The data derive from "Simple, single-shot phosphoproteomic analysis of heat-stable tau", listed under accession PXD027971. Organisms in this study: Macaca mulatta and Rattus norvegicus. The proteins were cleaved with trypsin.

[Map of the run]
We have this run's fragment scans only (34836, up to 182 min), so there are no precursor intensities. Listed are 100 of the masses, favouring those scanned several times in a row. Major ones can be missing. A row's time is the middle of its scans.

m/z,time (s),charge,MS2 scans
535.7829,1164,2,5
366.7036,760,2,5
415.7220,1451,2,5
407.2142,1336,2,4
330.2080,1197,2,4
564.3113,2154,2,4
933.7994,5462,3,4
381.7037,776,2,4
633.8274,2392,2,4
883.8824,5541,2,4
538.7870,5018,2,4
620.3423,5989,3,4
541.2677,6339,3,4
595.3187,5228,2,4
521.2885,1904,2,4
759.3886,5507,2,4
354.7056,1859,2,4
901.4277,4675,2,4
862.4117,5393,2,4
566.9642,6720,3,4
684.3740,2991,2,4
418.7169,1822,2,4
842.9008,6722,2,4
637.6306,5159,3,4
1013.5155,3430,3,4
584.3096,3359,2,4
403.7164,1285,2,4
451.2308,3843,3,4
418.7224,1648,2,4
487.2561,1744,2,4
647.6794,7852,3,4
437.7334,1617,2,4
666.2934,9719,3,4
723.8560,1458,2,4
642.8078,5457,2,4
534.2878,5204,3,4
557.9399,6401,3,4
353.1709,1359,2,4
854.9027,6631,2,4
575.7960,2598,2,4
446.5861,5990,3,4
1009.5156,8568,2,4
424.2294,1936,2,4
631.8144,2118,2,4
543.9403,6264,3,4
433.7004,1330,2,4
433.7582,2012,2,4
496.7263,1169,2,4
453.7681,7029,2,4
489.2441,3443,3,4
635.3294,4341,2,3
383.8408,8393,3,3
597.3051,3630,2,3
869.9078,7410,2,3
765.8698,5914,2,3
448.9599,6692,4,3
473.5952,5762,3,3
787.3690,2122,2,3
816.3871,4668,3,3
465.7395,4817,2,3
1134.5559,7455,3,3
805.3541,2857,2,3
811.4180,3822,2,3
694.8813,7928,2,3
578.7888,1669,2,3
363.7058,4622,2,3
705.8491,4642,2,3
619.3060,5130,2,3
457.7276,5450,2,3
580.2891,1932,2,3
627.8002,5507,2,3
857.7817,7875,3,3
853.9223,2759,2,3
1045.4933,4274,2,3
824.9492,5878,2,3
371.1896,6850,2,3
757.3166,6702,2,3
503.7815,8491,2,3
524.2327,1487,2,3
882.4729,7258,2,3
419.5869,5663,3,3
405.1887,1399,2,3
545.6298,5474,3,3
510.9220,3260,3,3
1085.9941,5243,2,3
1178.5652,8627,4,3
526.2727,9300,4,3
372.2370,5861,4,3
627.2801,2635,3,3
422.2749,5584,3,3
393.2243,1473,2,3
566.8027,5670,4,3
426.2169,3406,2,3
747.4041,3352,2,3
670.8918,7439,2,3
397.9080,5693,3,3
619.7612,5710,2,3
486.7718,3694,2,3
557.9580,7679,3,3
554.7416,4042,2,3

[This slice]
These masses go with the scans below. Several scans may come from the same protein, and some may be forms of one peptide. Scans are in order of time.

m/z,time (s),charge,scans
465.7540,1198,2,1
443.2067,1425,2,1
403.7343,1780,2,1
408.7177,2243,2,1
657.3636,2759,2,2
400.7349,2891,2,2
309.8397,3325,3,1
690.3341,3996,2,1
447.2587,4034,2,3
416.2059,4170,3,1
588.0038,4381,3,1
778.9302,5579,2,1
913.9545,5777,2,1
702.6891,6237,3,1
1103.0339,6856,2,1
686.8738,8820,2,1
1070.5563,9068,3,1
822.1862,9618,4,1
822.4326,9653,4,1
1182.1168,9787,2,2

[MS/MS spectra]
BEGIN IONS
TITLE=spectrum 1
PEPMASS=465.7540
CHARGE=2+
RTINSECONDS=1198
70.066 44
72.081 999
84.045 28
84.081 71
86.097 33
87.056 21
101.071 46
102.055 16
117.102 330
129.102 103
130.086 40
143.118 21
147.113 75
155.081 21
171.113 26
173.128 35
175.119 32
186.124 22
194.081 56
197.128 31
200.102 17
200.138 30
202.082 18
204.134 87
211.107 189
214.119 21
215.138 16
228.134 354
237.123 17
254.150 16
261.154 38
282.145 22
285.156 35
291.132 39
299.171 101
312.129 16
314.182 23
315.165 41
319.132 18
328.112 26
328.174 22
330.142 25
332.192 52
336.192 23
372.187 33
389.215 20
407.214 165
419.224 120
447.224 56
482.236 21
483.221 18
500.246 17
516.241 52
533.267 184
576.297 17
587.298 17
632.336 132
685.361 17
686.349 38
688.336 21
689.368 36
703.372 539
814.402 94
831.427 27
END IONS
Ions assigned:
m/z 72.081: imm V
m/z 84.045: imm Q-NH3
m/z 84.081: imm K-NH3
m/z 87.056: imm N
m/z 101.071: imm Q
m/z 129.102: y1-H2O+
m/z 130.086: y1-NH3+
m/z 143.118: int(AV-CO)
m/z 147.113: y1+
m/z 171.113: int(AV)
m/z 186.124: y2-H2O+
m/z 200.102: int(QA)
m/z 200.138: a2+
m/z 202.082: int(NS)
m/z 204.134: y2+
m/z 211.107: b2-NH3+
m/z 214.119: int(VN)
m/z 228.134: b2+
m/z 282.145: b3-NH3+
m/z 285.156: int(AVN)
m/z 299.171: b3+
m/z 312.129: int(NSQ-H2O)
m/z 314.182: y3-H2O+
m/z 315.165: y3-NH3+
m/z 330.142: int(NSQ)
m/z 332.192: y3+
m/z 372.187: int(AVNS)
m/z 407.214: y8-H2O++
m/z 419.224: y4+
m/z 516.241: y5-NH3+
m/z 533.267: y5+
m/z 632.336: y6+
m/z 685.361: y7-H2O+
m/z 686.349: y7-NH3+
m/z 703.372: y7+
m/z 814.402: y8-NH3+
m/z 831.427: y8+
Potential peptides:
1. VQAVNSQGK (confidence 99%)

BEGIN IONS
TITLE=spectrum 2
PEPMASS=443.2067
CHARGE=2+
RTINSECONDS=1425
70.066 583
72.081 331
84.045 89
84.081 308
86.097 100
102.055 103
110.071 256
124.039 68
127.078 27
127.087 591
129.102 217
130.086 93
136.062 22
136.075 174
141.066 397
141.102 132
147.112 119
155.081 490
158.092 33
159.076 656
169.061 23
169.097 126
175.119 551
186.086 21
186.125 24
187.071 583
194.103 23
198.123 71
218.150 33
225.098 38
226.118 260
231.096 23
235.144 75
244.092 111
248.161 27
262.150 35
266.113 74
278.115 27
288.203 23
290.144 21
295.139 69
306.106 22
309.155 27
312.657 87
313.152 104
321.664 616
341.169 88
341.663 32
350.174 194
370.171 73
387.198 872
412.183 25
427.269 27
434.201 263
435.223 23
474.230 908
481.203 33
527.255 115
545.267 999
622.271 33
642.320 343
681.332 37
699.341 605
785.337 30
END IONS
Ions assigned:
m/z 70.066: imm P
m/z 84.045: imm E-H2O
m/z 102.055: imm E
m/z 127.087: int(GP-CO)
m/z 141.102: int(PA-CO)
m/z 155.081: int(GP)
m/z 158.092: y1-NH3+
m/z 159.076: a2+
m/z 169.061: b2-H2O+
m/z 169.097: int(PA)
m/z 175.119: y1+
m/z 187.071: b2+
m/z 226.118: int(GPA)
m/z 244.092: b3+
m/z 290.144: y2+
m/z 312.657: y6-H2O++
m/z 313.152: y6-NH3++
m/z 321.664: y6++
m/z 341.169: y7-H2O++
m/z 341.663: y7-NH3++
m/z 350.174: y7++
m/z 370.171: y3-NH3+
m/z 387.198: y3+
m/z 412.183: b5+
m/z 434.201: precursor-H2O++
m/z 474.230: y4+
m/z 481.203: b6-H2O+
m/z 527.255: y5-H2O+
m/z 545.267: y5+
m/z 642.320: y6+
m/z 681.332: y7-H2O+
m/z 699.341: y7+
Potential peptides:
1. GEGPASPDR (confidence 99%)

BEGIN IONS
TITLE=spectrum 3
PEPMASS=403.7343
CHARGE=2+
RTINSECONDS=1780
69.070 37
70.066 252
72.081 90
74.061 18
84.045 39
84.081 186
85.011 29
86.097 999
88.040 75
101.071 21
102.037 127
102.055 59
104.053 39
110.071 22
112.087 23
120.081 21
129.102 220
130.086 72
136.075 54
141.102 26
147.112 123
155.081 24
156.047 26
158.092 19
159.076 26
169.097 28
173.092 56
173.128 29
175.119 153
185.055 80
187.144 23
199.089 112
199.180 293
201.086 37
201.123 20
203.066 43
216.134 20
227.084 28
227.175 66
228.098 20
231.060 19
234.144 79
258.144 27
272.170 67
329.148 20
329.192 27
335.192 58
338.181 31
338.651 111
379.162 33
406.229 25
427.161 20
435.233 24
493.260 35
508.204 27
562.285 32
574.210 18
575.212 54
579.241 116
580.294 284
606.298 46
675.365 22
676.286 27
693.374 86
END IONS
Ions assigned:
m/z 74.061: imm T
m/z 84.081: imm K-NH3
m/z 86.097: imm L/I
m/z 129.102: y1-H2O+
m/z 130.086: y1-NH3+
m/z 147.112: y1+
m/z 155.081: int(AT-H2O)
m/z 159.076: int(SA)
m/z 173.092: int(AT)
m/z 173.128: int(LS-CO)
m/z 199.180: a2+
m/z 201.123: int(LS)
m/z 216.134: y2-H2O+
m/z 227.175: b2+
m/z 234.144: y2+
m/z 335.192: y3+
m/z 406.229: y4+
m/z 493.260: y5+
m/z 562.285: y6-H2O+
m/z 580.294: y6+
m/z 675.365: y7-H2O+
m/z 693.374: y7+
Potential peptides:
1. ILSSATSK (confidence 99%)

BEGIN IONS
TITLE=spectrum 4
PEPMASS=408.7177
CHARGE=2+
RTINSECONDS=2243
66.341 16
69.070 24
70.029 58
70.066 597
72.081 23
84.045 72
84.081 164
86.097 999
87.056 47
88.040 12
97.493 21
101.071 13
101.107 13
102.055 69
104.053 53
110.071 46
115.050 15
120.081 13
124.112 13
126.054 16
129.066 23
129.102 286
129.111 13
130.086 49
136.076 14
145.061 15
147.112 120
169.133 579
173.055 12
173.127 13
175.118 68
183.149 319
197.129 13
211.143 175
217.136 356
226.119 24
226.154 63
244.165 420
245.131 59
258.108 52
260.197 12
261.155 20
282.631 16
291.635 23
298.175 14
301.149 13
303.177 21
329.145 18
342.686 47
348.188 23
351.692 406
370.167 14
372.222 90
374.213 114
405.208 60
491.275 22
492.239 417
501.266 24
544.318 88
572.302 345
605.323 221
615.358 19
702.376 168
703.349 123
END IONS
Ions assigned:
m/z 70.066: imm P
m/z 84.045: imm E-H2O
m/z 84.081: imm K-NH3
m/z 86.097: imm L/I
m/z 101.071: int(GA-CO)
m/z 101.107: imm K
m/z 102.055: imm E
m/z 104.053: imm M
m/z 129.066: int(GA)
m/z 129.102: y1-H2O+
m/z 130.086: y1-NH3+
m/z 147.112: y1+
m/z 217.136: a2+
m/z 226.119: int(GAP)
m/z 226.154: y2-H2O+
m/z 244.165: y2+
m/z 245.131: b2+
m/z 258.108: int(AEG)
m/z 298.175: y3-NH3+
m/z 329.145: int(AEGA)
m/z 372.222: y4+
m/z 501.266: y5+
m/z 572.302: y6+
m/z 703.349: y7+
Potential peptides:
1. LMAEGAPK (confidence 99%)
Likely interfering peptide: IPLSGSNK, 2+, precursor 408.23. Ions: b2+ 211.143, y2+ 261.155, y3+ 348.188, y4+ 405.208, y5+ 492.239, y6+ 605.323, y7+ 702.376

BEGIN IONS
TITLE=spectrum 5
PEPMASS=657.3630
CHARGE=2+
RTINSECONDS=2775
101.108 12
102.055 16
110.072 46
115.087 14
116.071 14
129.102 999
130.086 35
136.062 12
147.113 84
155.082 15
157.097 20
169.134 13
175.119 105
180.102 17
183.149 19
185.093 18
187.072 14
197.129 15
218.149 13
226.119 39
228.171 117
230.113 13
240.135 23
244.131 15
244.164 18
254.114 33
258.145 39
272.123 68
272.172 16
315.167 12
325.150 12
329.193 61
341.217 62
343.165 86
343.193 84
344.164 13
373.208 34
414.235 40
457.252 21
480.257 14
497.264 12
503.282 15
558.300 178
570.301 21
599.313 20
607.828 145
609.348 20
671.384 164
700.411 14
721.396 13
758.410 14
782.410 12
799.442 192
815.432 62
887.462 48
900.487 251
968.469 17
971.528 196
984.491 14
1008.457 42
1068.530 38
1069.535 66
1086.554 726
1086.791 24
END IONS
Ions assigned:
m/z 101.108: imm K
m/z 155.082: int(GP)
m/z 175.119: y1+
m/z 187.072: int(DA)
m/z 228.171: b2+
m/z 230.113: int(TQ)
m/z 244.131: int(KD)
m/z 272.172: y2+
m/z 315.167: int(KDA)
m/z 329.193: y3+
m/z 414.235: b4+
m/z 457.252: y4+
m/z 558.300: y5+
m/z 570.301: b11++
m/z 599.313: y11-NH3++
m/z 607.828: y11++
m/z 671.384: y6+
m/z 782.410: y7-NH3+
m/z 799.442: y7+
m/z 900.487: y8+
m/z 971.528: y9+
m/z 1069.535: y10-NH3+
m/z 1086.554: y10+
Potential peptides:
1. VKDATQITQGPR (confidence 99%)

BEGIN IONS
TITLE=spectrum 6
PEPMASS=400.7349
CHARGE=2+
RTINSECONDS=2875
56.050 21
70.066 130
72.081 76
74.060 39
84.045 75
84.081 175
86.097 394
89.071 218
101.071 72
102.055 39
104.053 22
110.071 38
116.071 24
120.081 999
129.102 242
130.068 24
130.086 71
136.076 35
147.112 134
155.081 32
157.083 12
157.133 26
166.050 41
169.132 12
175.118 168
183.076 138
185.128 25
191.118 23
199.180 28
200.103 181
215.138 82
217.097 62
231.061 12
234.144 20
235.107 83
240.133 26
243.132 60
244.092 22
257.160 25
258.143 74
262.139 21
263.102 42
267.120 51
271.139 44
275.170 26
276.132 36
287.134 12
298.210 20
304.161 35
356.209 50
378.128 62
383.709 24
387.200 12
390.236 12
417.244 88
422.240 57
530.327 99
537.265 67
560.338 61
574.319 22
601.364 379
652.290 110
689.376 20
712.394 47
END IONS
Ions assigned:
m/z 84.045: imm E-H2O
m/z 86.097: imm L/I
m/z 101.071: imm Q
m/z 102.055: imm E
m/z 175.118: y1+
m/z 183.076: b2-NH3+
m/z 200.103: b2+
m/z 271.139: b3+
m/z 287.134: y2-NH3+
m/z 298.210: int(ALL)
m/z 304.161: y2+
m/z 356.209: y6-H2O++
m/z 417.244: y3+
m/z 530.327: y4+
m/z 601.364: y5+
m/z 712.394: y6-NH3+
Potential peptides:
1. AQALLER (confidence 98%)

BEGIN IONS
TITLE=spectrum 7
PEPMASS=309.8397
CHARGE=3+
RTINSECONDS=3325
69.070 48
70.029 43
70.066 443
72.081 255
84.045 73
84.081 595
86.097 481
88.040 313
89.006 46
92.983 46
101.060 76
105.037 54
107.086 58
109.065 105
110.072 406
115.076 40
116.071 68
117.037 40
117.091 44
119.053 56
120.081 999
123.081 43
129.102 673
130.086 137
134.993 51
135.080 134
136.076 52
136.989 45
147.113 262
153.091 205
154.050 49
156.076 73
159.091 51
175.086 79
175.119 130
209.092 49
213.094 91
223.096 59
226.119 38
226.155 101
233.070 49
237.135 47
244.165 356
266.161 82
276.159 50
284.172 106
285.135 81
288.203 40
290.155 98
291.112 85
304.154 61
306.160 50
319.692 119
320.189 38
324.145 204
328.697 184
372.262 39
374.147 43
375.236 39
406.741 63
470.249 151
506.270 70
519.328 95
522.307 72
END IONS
Ions assigned:
m/z 70.066: imm P
m/z 72.081: imm V
m/z 84.081: imm K-NH3
m/z 88.040: a1+
m/z 110.072: imm H
m/z 120.081: imm F
m/z 129.102: y1-H2O+
m/z 130.086: y1-NH3+
m/z 147.113: y1+
m/z 226.155: y2-H2O+
m/z 237.135: int(VH)
m/z 244.165: y2+
m/z 285.135: int(HF)
m/z 328.697: y5++
m/z 372.262: y3+
m/z 406.741: y7++
m/z 519.328: y4+
Potential peptides:
1. DGVHFKPK (confidence 99%)

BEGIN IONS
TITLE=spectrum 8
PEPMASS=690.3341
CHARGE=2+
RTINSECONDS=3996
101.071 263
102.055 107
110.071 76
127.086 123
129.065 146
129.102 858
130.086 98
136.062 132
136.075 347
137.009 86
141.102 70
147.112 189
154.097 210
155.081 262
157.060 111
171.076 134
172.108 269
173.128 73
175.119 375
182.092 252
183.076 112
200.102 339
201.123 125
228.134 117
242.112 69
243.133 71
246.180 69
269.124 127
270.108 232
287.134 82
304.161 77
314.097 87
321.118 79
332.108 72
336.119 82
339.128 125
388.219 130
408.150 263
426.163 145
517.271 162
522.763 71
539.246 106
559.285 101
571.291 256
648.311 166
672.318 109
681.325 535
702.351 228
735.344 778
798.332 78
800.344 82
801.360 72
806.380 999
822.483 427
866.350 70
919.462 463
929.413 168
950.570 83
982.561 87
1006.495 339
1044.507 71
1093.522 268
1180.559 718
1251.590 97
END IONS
Ions assigned:
m/z 101.071: a1+
m/z 102.055: imm E
m/z 172.108: a2+
m/z 173.128: int(SL-CO)
m/z 175.119: y1+
m/z 182.092: b2-H2O+
m/z 183.076: b2-NH3+
m/z 200.102: b2+
m/z 201.123: int(SL)
m/z 269.124: b3-H2O+
m/z 270.108: b3-NH3+
m/z 287.134: b3+
m/z 304.161: y2+
m/z 517.271: y4+
m/z 648.311: y5+
m/z 681.325: precursor-H2O++
m/z 735.344: y6+
m/z 806.380: y7+
m/z 919.462: y8+
m/z 1006.495: y9+
m/z 1093.522: y10+
m/z 1180.559: y11+
m/z 1251.590: y12+
Potential peptides:
1. QASSSLASMNVER (confidence 99%)

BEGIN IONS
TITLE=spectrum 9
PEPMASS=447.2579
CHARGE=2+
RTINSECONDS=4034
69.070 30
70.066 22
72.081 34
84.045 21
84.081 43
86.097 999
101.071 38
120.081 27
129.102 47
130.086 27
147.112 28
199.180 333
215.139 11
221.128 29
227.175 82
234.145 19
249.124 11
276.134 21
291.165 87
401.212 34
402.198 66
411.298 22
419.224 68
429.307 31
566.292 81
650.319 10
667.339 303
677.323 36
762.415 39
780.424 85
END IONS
Ions assigned:
m/z 84.045: imm Q-NH3
m/z 84.081: imm K-NH3
m/z 86.097: imm L/I
m/z 101.071: imm Q
m/z 120.081: imm F
m/z 129.102: y1-H2O+
m/z 130.086: y1-NH3+
m/z 147.112: y1+
m/z 199.180: a2+
m/z 215.139: int(LT)
m/z 221.128: int(TF-CO)
m/z 227.175: b2+
m/z 234.145: y2+
m/z 249.124: int(TF)
m/z 276.134: int(FQ)
m/z 291.165: y3+
m/z 401.212: y4-H2O+
m/z 402.198: y4-NH3+
m/z 419.224: y4+
m/z 566.292: y5+
m/z 650.319: y6-NH3+
m/z 667.339: y6+
m/z 762.415: y7-H2O+
m/z 780.424: y7+
Potential peptides:
1. ILTFQGSK (confidence 99%)

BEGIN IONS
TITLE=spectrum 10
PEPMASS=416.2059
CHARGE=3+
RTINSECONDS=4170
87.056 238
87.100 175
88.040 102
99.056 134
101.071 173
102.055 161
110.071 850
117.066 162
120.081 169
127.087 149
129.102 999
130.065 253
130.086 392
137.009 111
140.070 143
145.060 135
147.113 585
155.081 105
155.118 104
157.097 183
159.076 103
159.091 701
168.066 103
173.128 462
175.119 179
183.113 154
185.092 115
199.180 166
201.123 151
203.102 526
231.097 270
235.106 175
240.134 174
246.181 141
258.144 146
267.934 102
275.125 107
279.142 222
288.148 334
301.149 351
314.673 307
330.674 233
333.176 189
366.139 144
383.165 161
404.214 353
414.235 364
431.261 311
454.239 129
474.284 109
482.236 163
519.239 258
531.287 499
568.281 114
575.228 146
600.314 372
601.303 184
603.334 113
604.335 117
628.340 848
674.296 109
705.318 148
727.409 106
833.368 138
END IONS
Ions assigned:
m/z 88.040: imm D
m/z 101.071: imm Q
m/z 102.055: imm E
m/z 129.102: y1-H2O+
m/z 130.086: y1-NH3+
m/z 147.113: y1+
m/z 159.091: imm W
m/z 258.144: y2-H2O+
m/z 301.149: b3+
m/z 333.176: y3+
m/z 404.214: y4+
m/z 414.235: b4+
m/z 519.239: y5+
m/z 705.318: y6+
m/z 833.368: y7+
Potential peptides:
1. KGDLQWN(deam)AGEK (confidence 99%)

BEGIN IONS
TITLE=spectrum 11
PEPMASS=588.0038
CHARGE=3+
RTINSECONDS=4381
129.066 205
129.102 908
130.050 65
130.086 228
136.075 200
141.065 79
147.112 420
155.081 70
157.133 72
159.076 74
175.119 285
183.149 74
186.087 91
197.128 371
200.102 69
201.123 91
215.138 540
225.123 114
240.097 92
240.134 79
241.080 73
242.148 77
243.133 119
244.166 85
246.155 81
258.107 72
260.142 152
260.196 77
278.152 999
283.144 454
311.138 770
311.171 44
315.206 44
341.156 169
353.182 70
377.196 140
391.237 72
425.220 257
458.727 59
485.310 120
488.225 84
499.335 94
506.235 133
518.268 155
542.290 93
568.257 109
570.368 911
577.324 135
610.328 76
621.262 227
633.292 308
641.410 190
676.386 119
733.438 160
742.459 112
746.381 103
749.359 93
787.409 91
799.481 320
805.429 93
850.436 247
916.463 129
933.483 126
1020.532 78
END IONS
Ions assigned:
m/z 129.102: y1-H2O+
m/z 130.086: y1-NH3+
m/z 147.112: y1+
m/z 242.148: int(AAV)
m/z 244.166: y2+
m/z 311.171: b6-H2O++
m/z 391.237: y8-H2O++
m/z 499.335: y4+
m/z 542.290: b5+
m/z 570.368: y5+
m/z 641.410: y6+
m/z 742.459: y7+
m/z 799.481: y8+
m/z 850.436: b9+
m/z 1020.532: b11+
Potential peptides:
1. KVEQGPPGGIGTAAVRPK (confidence 99%)

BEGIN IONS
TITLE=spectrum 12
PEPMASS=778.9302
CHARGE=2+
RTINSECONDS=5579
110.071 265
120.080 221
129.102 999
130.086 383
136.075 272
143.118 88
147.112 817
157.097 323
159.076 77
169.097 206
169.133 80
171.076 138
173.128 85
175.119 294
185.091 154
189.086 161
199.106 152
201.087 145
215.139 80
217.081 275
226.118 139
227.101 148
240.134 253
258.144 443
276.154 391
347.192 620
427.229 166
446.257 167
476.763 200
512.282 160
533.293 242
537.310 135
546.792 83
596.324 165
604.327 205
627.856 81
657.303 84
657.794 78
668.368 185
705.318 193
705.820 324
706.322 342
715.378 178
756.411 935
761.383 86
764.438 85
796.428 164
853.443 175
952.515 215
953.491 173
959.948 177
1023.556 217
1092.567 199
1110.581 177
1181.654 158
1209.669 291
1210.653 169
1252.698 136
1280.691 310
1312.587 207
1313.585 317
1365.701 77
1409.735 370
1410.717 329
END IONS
Ions assigned: nothing assigned
Potential peptides: no confident match

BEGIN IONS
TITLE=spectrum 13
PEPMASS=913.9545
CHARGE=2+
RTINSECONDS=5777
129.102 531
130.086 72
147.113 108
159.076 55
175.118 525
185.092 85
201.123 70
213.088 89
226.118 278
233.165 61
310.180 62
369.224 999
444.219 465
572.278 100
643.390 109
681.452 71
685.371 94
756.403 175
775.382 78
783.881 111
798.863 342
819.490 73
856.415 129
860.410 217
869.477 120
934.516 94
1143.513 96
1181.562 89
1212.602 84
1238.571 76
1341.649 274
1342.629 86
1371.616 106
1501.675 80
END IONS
Ions assigned:
m/z 175.118: y1+
m/z 233.165: a2+
m/z 444.219: y4+
m/z 572.278: y5+
m/z 685.371: y6+
m/z 756.403: y7+
m/z 783.881: y14++
m/z 869.477: y8+
m/z 1212.602: y11+
m/z 1341.649: y12+
Potential peptides:
1. FLPQENNDLALQPGDR (confidence 99%)

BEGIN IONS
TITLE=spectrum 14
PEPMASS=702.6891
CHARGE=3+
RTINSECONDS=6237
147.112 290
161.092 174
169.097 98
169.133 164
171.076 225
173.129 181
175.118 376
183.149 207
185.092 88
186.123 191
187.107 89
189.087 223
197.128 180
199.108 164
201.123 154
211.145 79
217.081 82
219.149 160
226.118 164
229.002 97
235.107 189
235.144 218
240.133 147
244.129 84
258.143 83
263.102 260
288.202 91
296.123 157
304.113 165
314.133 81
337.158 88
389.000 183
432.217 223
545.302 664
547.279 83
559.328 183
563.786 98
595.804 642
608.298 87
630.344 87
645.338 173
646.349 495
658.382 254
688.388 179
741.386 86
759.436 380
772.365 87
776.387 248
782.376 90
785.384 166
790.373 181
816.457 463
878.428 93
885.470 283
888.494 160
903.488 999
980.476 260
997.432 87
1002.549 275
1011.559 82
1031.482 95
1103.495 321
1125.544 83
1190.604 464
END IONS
Ions assigned:
m/z 175.118: y1+
m/z 226.118: b2-H2O+
m/z 244.129: b2+
m/z 296.123: int(PSE-H2O)
m/z 314.133: int(PSE)
m/z 432.217: y3+
m/z 545.302: y4+
m/z 630.344: b6+
m/z 658.382: y5+
m/z 759.436: y6+
m/z 772.365: b7-H2O+
m/z 790.373: b7+
m/z 816.457: y7+
m/z 885.470: y8-H2O+
m/z 903.488: y8+
m/z 1002.549: y9+
m/z 1103.495: b10+
Potential peptides:
1. DKATLTC(cam)PSEVSGTILQER with an M+1 precursor (confidence 99%)

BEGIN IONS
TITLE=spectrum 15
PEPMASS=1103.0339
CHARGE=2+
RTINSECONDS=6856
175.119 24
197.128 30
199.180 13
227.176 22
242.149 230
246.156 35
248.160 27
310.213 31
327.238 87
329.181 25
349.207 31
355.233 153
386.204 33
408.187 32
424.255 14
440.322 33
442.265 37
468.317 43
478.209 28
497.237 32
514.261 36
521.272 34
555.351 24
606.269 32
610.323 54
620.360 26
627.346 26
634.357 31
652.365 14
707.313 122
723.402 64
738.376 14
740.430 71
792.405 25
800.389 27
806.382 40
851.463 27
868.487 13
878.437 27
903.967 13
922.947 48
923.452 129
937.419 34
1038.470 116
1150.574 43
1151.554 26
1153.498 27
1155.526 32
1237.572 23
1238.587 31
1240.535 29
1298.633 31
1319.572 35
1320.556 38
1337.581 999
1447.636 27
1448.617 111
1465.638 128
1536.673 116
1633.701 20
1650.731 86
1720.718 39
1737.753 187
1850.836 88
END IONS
Ions assigned:
m/z 175.119: y1+
m/z 199.180: int(LI-CO)
m/z 227.176: int(LI)
m/z 242.149: b3+
m/z 246.156: y2+
m/z 327.238: a4+
m/z 329.181: int(VTQ)
m/z 355.233: b4+
m/z 386.204: int(LSNA)
m/z 440.322: a5+
m/z 468.317: b5+
m/z 478.209: y4+
m/z 555.351: b6+
m/z 606.269: y5+
m/z 652.365: b7-NH3+
m/z 707.313: y6+
m/z 723.402: b8-NH3+
m/z 740.430: b8+
m/z 806.382: y7+
m/z 851.463: b9-NH3+
m/z 868.487: b9+
m/z 937.419: y8+
m/z 1038.470: y9+
m/z 1150.574: b12-NH3+
m/z 1153.498: y10+
m/z 1240.535: y11+
m/z 1319.572: y12-H2O+
m/z 1320.556: y12-NH3+
m/z 1337.581: y12+
m/z 1447.636: y13-H2O+
m/z 1448.617: y13-NH3+
m/z 1465.638: y13+
m/z 1536.673: y14+
m/z 1633.701: y15-NH3+
m/z 1650.731: y15+
m/z 1720.718: y16-NH3+
m/z 1737.753: y16+
m/z 1850.836: y17+
Potential peptides:
1. GALILSNAQPSDTMVTQCEAR (confidence 99%)

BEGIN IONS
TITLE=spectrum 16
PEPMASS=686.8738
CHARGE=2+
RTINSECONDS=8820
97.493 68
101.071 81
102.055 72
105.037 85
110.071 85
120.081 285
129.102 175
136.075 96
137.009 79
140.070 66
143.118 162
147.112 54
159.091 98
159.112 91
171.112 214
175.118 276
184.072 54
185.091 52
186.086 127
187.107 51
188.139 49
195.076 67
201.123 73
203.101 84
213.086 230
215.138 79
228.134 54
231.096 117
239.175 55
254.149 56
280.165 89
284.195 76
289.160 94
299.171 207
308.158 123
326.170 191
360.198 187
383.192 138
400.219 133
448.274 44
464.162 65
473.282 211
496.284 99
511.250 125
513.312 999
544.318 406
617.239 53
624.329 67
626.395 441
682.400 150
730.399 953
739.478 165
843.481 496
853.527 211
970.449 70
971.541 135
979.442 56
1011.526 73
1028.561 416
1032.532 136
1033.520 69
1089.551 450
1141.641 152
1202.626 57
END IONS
Ions assigned:
m/z 101.071: imm Q
m/z 102.055: a1+
m/z 143.118: int(LG-CO)
m/z 159.091: imm W
m/z 171.112: int(LG)
m/z 175.118: y1+
m/z 186.086: int(GQ)
m/z 203.101: a2+
m/z 213.086: b2-H2O+
m/z 215.138: int(TL)
m/z 231.096: b2+
m/z 289.160: y2+
m/z 299.171: int(LGQ)
m/z 326.170: b3-H2O+
m/z 360.198: y3+
m/z 383.192: b4-H2O+
m/z 400.219: int(TLGQ)
m/z 473.282: y4+
m/z 511.250: b5-H2O+
m/z 544.318: y5+
m/z 624.329: b6-H2O+
m/z 730.399: y6+
m/z 843.481: y7+
m/z 971.541: y8+
m/z 1011.526: y9-NH3+
m/z 1028.561: y9+
m/z 1141.641: y10+
Potential peptides:
1. ETLGQIWALANR with an M+1 precursor (confidence 90%)

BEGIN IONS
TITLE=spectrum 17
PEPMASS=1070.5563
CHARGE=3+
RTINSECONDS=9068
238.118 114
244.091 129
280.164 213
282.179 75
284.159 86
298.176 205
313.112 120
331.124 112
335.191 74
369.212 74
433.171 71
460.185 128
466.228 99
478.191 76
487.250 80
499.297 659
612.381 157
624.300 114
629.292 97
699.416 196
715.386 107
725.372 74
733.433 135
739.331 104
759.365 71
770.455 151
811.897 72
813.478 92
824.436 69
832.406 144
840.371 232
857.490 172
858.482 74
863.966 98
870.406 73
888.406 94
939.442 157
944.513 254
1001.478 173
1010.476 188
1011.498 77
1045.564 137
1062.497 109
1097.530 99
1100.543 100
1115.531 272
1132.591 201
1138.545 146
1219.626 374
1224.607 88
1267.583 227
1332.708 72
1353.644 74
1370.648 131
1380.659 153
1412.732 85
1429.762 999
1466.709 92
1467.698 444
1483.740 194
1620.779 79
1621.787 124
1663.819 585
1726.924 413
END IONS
Ions assigned:
m/z 280.164: int(LPS-H2O)
m/z 282.179: int(ALP)
m/z 298.176: int(LPS)
m/z 369.212: int(PSAL)
m/z 487.250: b5+
m/z 499.297: y4+
m/z 612.381: y5+
m/z 699.416: y6+
m/z 715.386: y14++
m/z 759.365: b8+
m/z 770.455: y7+
m/z 857.490: y8+
m/z 863.966: y17++
m/z 870.406: b9-H2O+
m/z 888.406: b9+
m/z 944.513: y9+
m/z 1001.478: b10+
m/z 1045.564: y10+
m/z 1097.530: b11-H2O+
m/z 1115.531: b11+
m/z 1132.591: y11+
m/z 1219.626: y12+
m/z 1332.708: y13+
m/z 1353.644: b14-NH3+
m/z 1370.648: b14+
m/z 1412.732: y14-NH3+
m/z 1429.762: y14+
m/z 1466.709: b15-NH3+
m/z 1483.740: b15+
m/z 1726.924: y17+
Potential peptides:
1. ASSQLSGQELNPSALPSLPISSTSSASLPNLR (confidence 99%)
Likely interfering peptide: QDSFPVSLEQAVTDSAMTSK, 2+, precursor 1071.01. Ions: b2+ 244.091, b3+ 331.124, y3+ 335.191, b4+ 478.191, y6+ 624.300, y7+ 739.331, y8+ 840.371, y9+ 939.442, y10+ 1010.476, y11+ 1138.545, y12+ 1267.583, y13+ 1380.659, y14+ 1467.698, y16+ 1663.819

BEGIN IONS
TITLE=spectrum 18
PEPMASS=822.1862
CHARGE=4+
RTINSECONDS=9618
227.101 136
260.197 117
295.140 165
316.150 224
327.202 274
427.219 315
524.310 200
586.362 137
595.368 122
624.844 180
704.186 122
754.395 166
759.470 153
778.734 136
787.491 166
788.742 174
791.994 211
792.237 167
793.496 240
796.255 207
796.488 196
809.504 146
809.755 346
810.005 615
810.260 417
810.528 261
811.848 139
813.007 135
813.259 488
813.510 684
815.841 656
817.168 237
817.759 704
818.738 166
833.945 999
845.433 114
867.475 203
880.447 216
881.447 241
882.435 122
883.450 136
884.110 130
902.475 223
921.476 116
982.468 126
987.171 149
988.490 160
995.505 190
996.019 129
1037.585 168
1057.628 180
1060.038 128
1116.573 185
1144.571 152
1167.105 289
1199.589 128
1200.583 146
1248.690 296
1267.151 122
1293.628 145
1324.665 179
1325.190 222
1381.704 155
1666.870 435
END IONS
Ions assigned:
m/z 260.197: y2+
m/z 316.150: int(LDS)
m/z 327.202: b3+
m/z 427.219: int(PTLD)
m/z 524.310: y4+
m/z 624.844: y11++
m/z 754.395: y6+
m/z 833.945: y15++
m/z 867.475: y7+
m/z 883.450: y23+++
m/z 902.475: y16++
m/z 921.476: b25+++
m/z 987.171: y26+++
m/z 995.505: y17++
m/z 1037.585: y9+
m/z 1060.038: y18++
m/z 1116.573: y19++
m/z 1144.571: b21-H2O++
m/z 1167.105: y20++
m/z 1248.690: y11+
m/z 1267.151: y22++
m/z 1324.665: y23++
m/z 1381.704: b25++
m/z 1666.870: y15+
Potential peptides:
1. IVNPTLDSLTLEWHPPSHPNGILTEYTLK (confidence 99%)

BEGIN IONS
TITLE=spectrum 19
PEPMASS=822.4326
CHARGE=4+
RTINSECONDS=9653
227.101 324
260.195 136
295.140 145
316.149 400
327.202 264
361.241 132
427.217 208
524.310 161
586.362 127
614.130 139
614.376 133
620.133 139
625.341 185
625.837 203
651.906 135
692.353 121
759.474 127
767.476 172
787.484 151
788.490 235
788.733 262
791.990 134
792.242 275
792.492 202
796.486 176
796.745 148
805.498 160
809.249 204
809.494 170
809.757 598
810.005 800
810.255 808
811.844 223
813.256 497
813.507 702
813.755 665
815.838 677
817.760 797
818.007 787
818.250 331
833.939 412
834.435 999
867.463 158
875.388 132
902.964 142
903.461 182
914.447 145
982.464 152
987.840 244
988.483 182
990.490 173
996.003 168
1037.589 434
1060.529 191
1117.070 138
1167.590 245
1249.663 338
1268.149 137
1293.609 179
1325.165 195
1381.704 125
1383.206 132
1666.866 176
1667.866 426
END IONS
Compared with scan 18, the neutral mass is about 0.99 Da heavier. The peaks in common include scan 18's b3+, y2+, y4+ and y9+. Shifted by that mass, divided by the ion's charge: scan 18's y11+ to 1249.663, y11++ to 625.341, y15+ to 1667.866, y15++ to 834.435, y16++ to 902.964.
Ions assigned:
m/z 260.195: y2+
m/z 316.149: int(LDS)
m/z 327.202: b3+
m/z 361.241: y3+
m/z 427.217: int(PTLD)
m/z 524.310: y4+
m/z 625.341: y11++
m/z 625.837: y11++ isotope
m/z 834.435: y15++
m/z 902.964: y16++
m/z 903.461: y16++ isotope
m/z 996.003: y17++
m/z 1037.589: y9+
m/z 1060.529: y18++
m/z 1117.070: y19++
m/z 1167.590: y20++
m/z 1249.663: y11+
m/z 1325.165: y23++
m/z 1381.704: y24++
m/z 1667.866: y15+
Potential peptides:
1. IVNPTLDSLTLEWHPPSHPN(deam)GILTEYTLK (confidence 98%)

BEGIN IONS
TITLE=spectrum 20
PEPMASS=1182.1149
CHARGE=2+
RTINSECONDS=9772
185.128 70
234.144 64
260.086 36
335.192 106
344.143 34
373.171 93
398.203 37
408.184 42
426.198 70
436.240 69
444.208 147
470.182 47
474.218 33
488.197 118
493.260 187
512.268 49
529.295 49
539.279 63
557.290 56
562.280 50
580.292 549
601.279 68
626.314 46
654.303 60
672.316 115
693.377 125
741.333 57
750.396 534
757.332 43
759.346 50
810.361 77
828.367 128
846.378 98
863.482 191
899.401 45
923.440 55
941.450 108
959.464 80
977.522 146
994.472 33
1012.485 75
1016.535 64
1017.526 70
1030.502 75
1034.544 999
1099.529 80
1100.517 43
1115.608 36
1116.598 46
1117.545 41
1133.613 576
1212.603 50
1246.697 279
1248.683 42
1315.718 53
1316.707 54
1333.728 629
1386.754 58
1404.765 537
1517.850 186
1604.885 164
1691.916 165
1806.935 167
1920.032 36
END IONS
Ions assigned:
m/z 185.128: b2+
m/z 234.144: y2+
m/z 260.086: int(GSD)
m/z 335.192: y3+
m/z 344.143: int(DLD)
m/z 373.171: int(LGSD)
m/z 426.198: b5-H2O+
m/z 436.240: y4+
m/z 444.208: b5+
m/z 493.260: y5+
m/z 529.295: a6+
m/z 539.279: b6-H2O+
m/z 557.290: b6+
m/z 562.280: y6-H2O+
m/z 580.292: y6+
m/z 654.303: b7-H2O+
m/z 672.316: b7+
m/z 693.377: y7+
m/z 741.333: b8-H2O+
m/z 750.396: y8+
m/z 759.346: b8+
m/z 828.367: b9-H2O+
m/z 846.378: b9+
m/z 863.482: y9+
m/z 941.450: b10-H2O+
m/z 959.464: b10+
m/z 977.522: y10+
m/z 1012.485: b11-H2O+
m/z 1016.535: y11-H2O+
m/z 1017.526: y11-NH3+
m/z 1030.502: b11+
m/z 1034.544: y11+
m/z 1099.529: b12-H2O+
m/z 1115.608: y12-H2O+
m/z 1133.613: y12+
m/z 1212.603: b13-H2O+
m/z 1246.697: y13+
m/z 1315.718: y14-H2O+
m/z 1316.707: y14-NH3+
m/z 1333.728: y14+
m/z 1386.754: y15-H2O+
m/z 1404.765: y15+
m/z 1517.850: y16+
m/z 1604.885: y17+
m/z 1691.916: y18+
m/z 1806.935: y19+
m/z 1920.032: y20+
Potential peptides:
1. ALGSDLDSSLASLVGNLGISGTTSK (confidence 99%)

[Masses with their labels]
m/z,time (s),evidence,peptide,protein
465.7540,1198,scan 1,VQAVNSQGK,L1CAM
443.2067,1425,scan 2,GEGPASPDR,NRCAM
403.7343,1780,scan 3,ILSSATSK,INA
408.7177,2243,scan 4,LMAEGAPK,L1CAM
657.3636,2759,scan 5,VKDATQITQGPR,L1CAM
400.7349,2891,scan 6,AQALLER,INA
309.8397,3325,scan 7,DGVHFKPK,L1CAM
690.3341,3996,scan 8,QASSSLASMNVER,MLIP
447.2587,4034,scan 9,ILTFQGSK,NRCAM
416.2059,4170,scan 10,KGDLQWN(deam)AGEK,SNAP91
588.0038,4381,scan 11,KVEQGPPGGIGTAAVRPK,MLIP
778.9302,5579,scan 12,no label,-
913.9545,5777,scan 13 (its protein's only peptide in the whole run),FLPQENNDLALQPGDR,STAC2 (rests on one peptide)
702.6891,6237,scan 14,DKATLTC(cam)PSEVSGTILQER with an M+1 precursor,MLIP
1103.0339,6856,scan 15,GALILSNAQPSDTMVTQCEAR,L1CAM
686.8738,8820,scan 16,ETLGQIWALANR with an M+1 precursor,SYNRG
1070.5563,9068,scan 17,ASSQLSGQELNPSALPSLPISSTSSASLPNLR,MLIP
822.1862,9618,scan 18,IVNPTLDSLTLEWHPPSHPNGILTEYTLK,NRCAM
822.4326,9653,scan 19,IVNPTLDSLTLEWHPPSHPN(deam)GILTEYTLK,NRCAM
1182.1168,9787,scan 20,ALGSDLDSSLASLVGNLGISGTTSK,SNAP91

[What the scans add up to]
- Scans 1, 4, 5, 7 and 15: 5 peptides of Neural cell adhesion molecule L1 (L1CAM, A0A5F8A8K1). These scans cover residues 208-215, 266-273, 523-543, 650-661 and 924-932 of its 1420 residues.
- Scans 2, 9, 18 and 19: 3 peptides of Neuronal cell adhesion molecule (NRCAM, F6V7H4). These scans cover residues 903-910, 935-943 and 960-988 of its 1308 residues.
- Scans 3 and 6: 2 peptides of Vimentin (INA, F7DY27). These scans cover residues 162-168 and 431-438 of its 499 residues.
- Scans 8, 11, 14 and 17: 4 peptides of Muscular LMNA interacting protein (MLIP, F7EI76). These scans cover residues 102-120, 156-173, 513-525 and 627-658 of its 992 residues.
- Scans 10 and 20: 2 peptides of Clathrin coat assembly protein AP180 (SNAP91, A0A1D5QK49). These scans cover residues 753-788 of its 908 residues.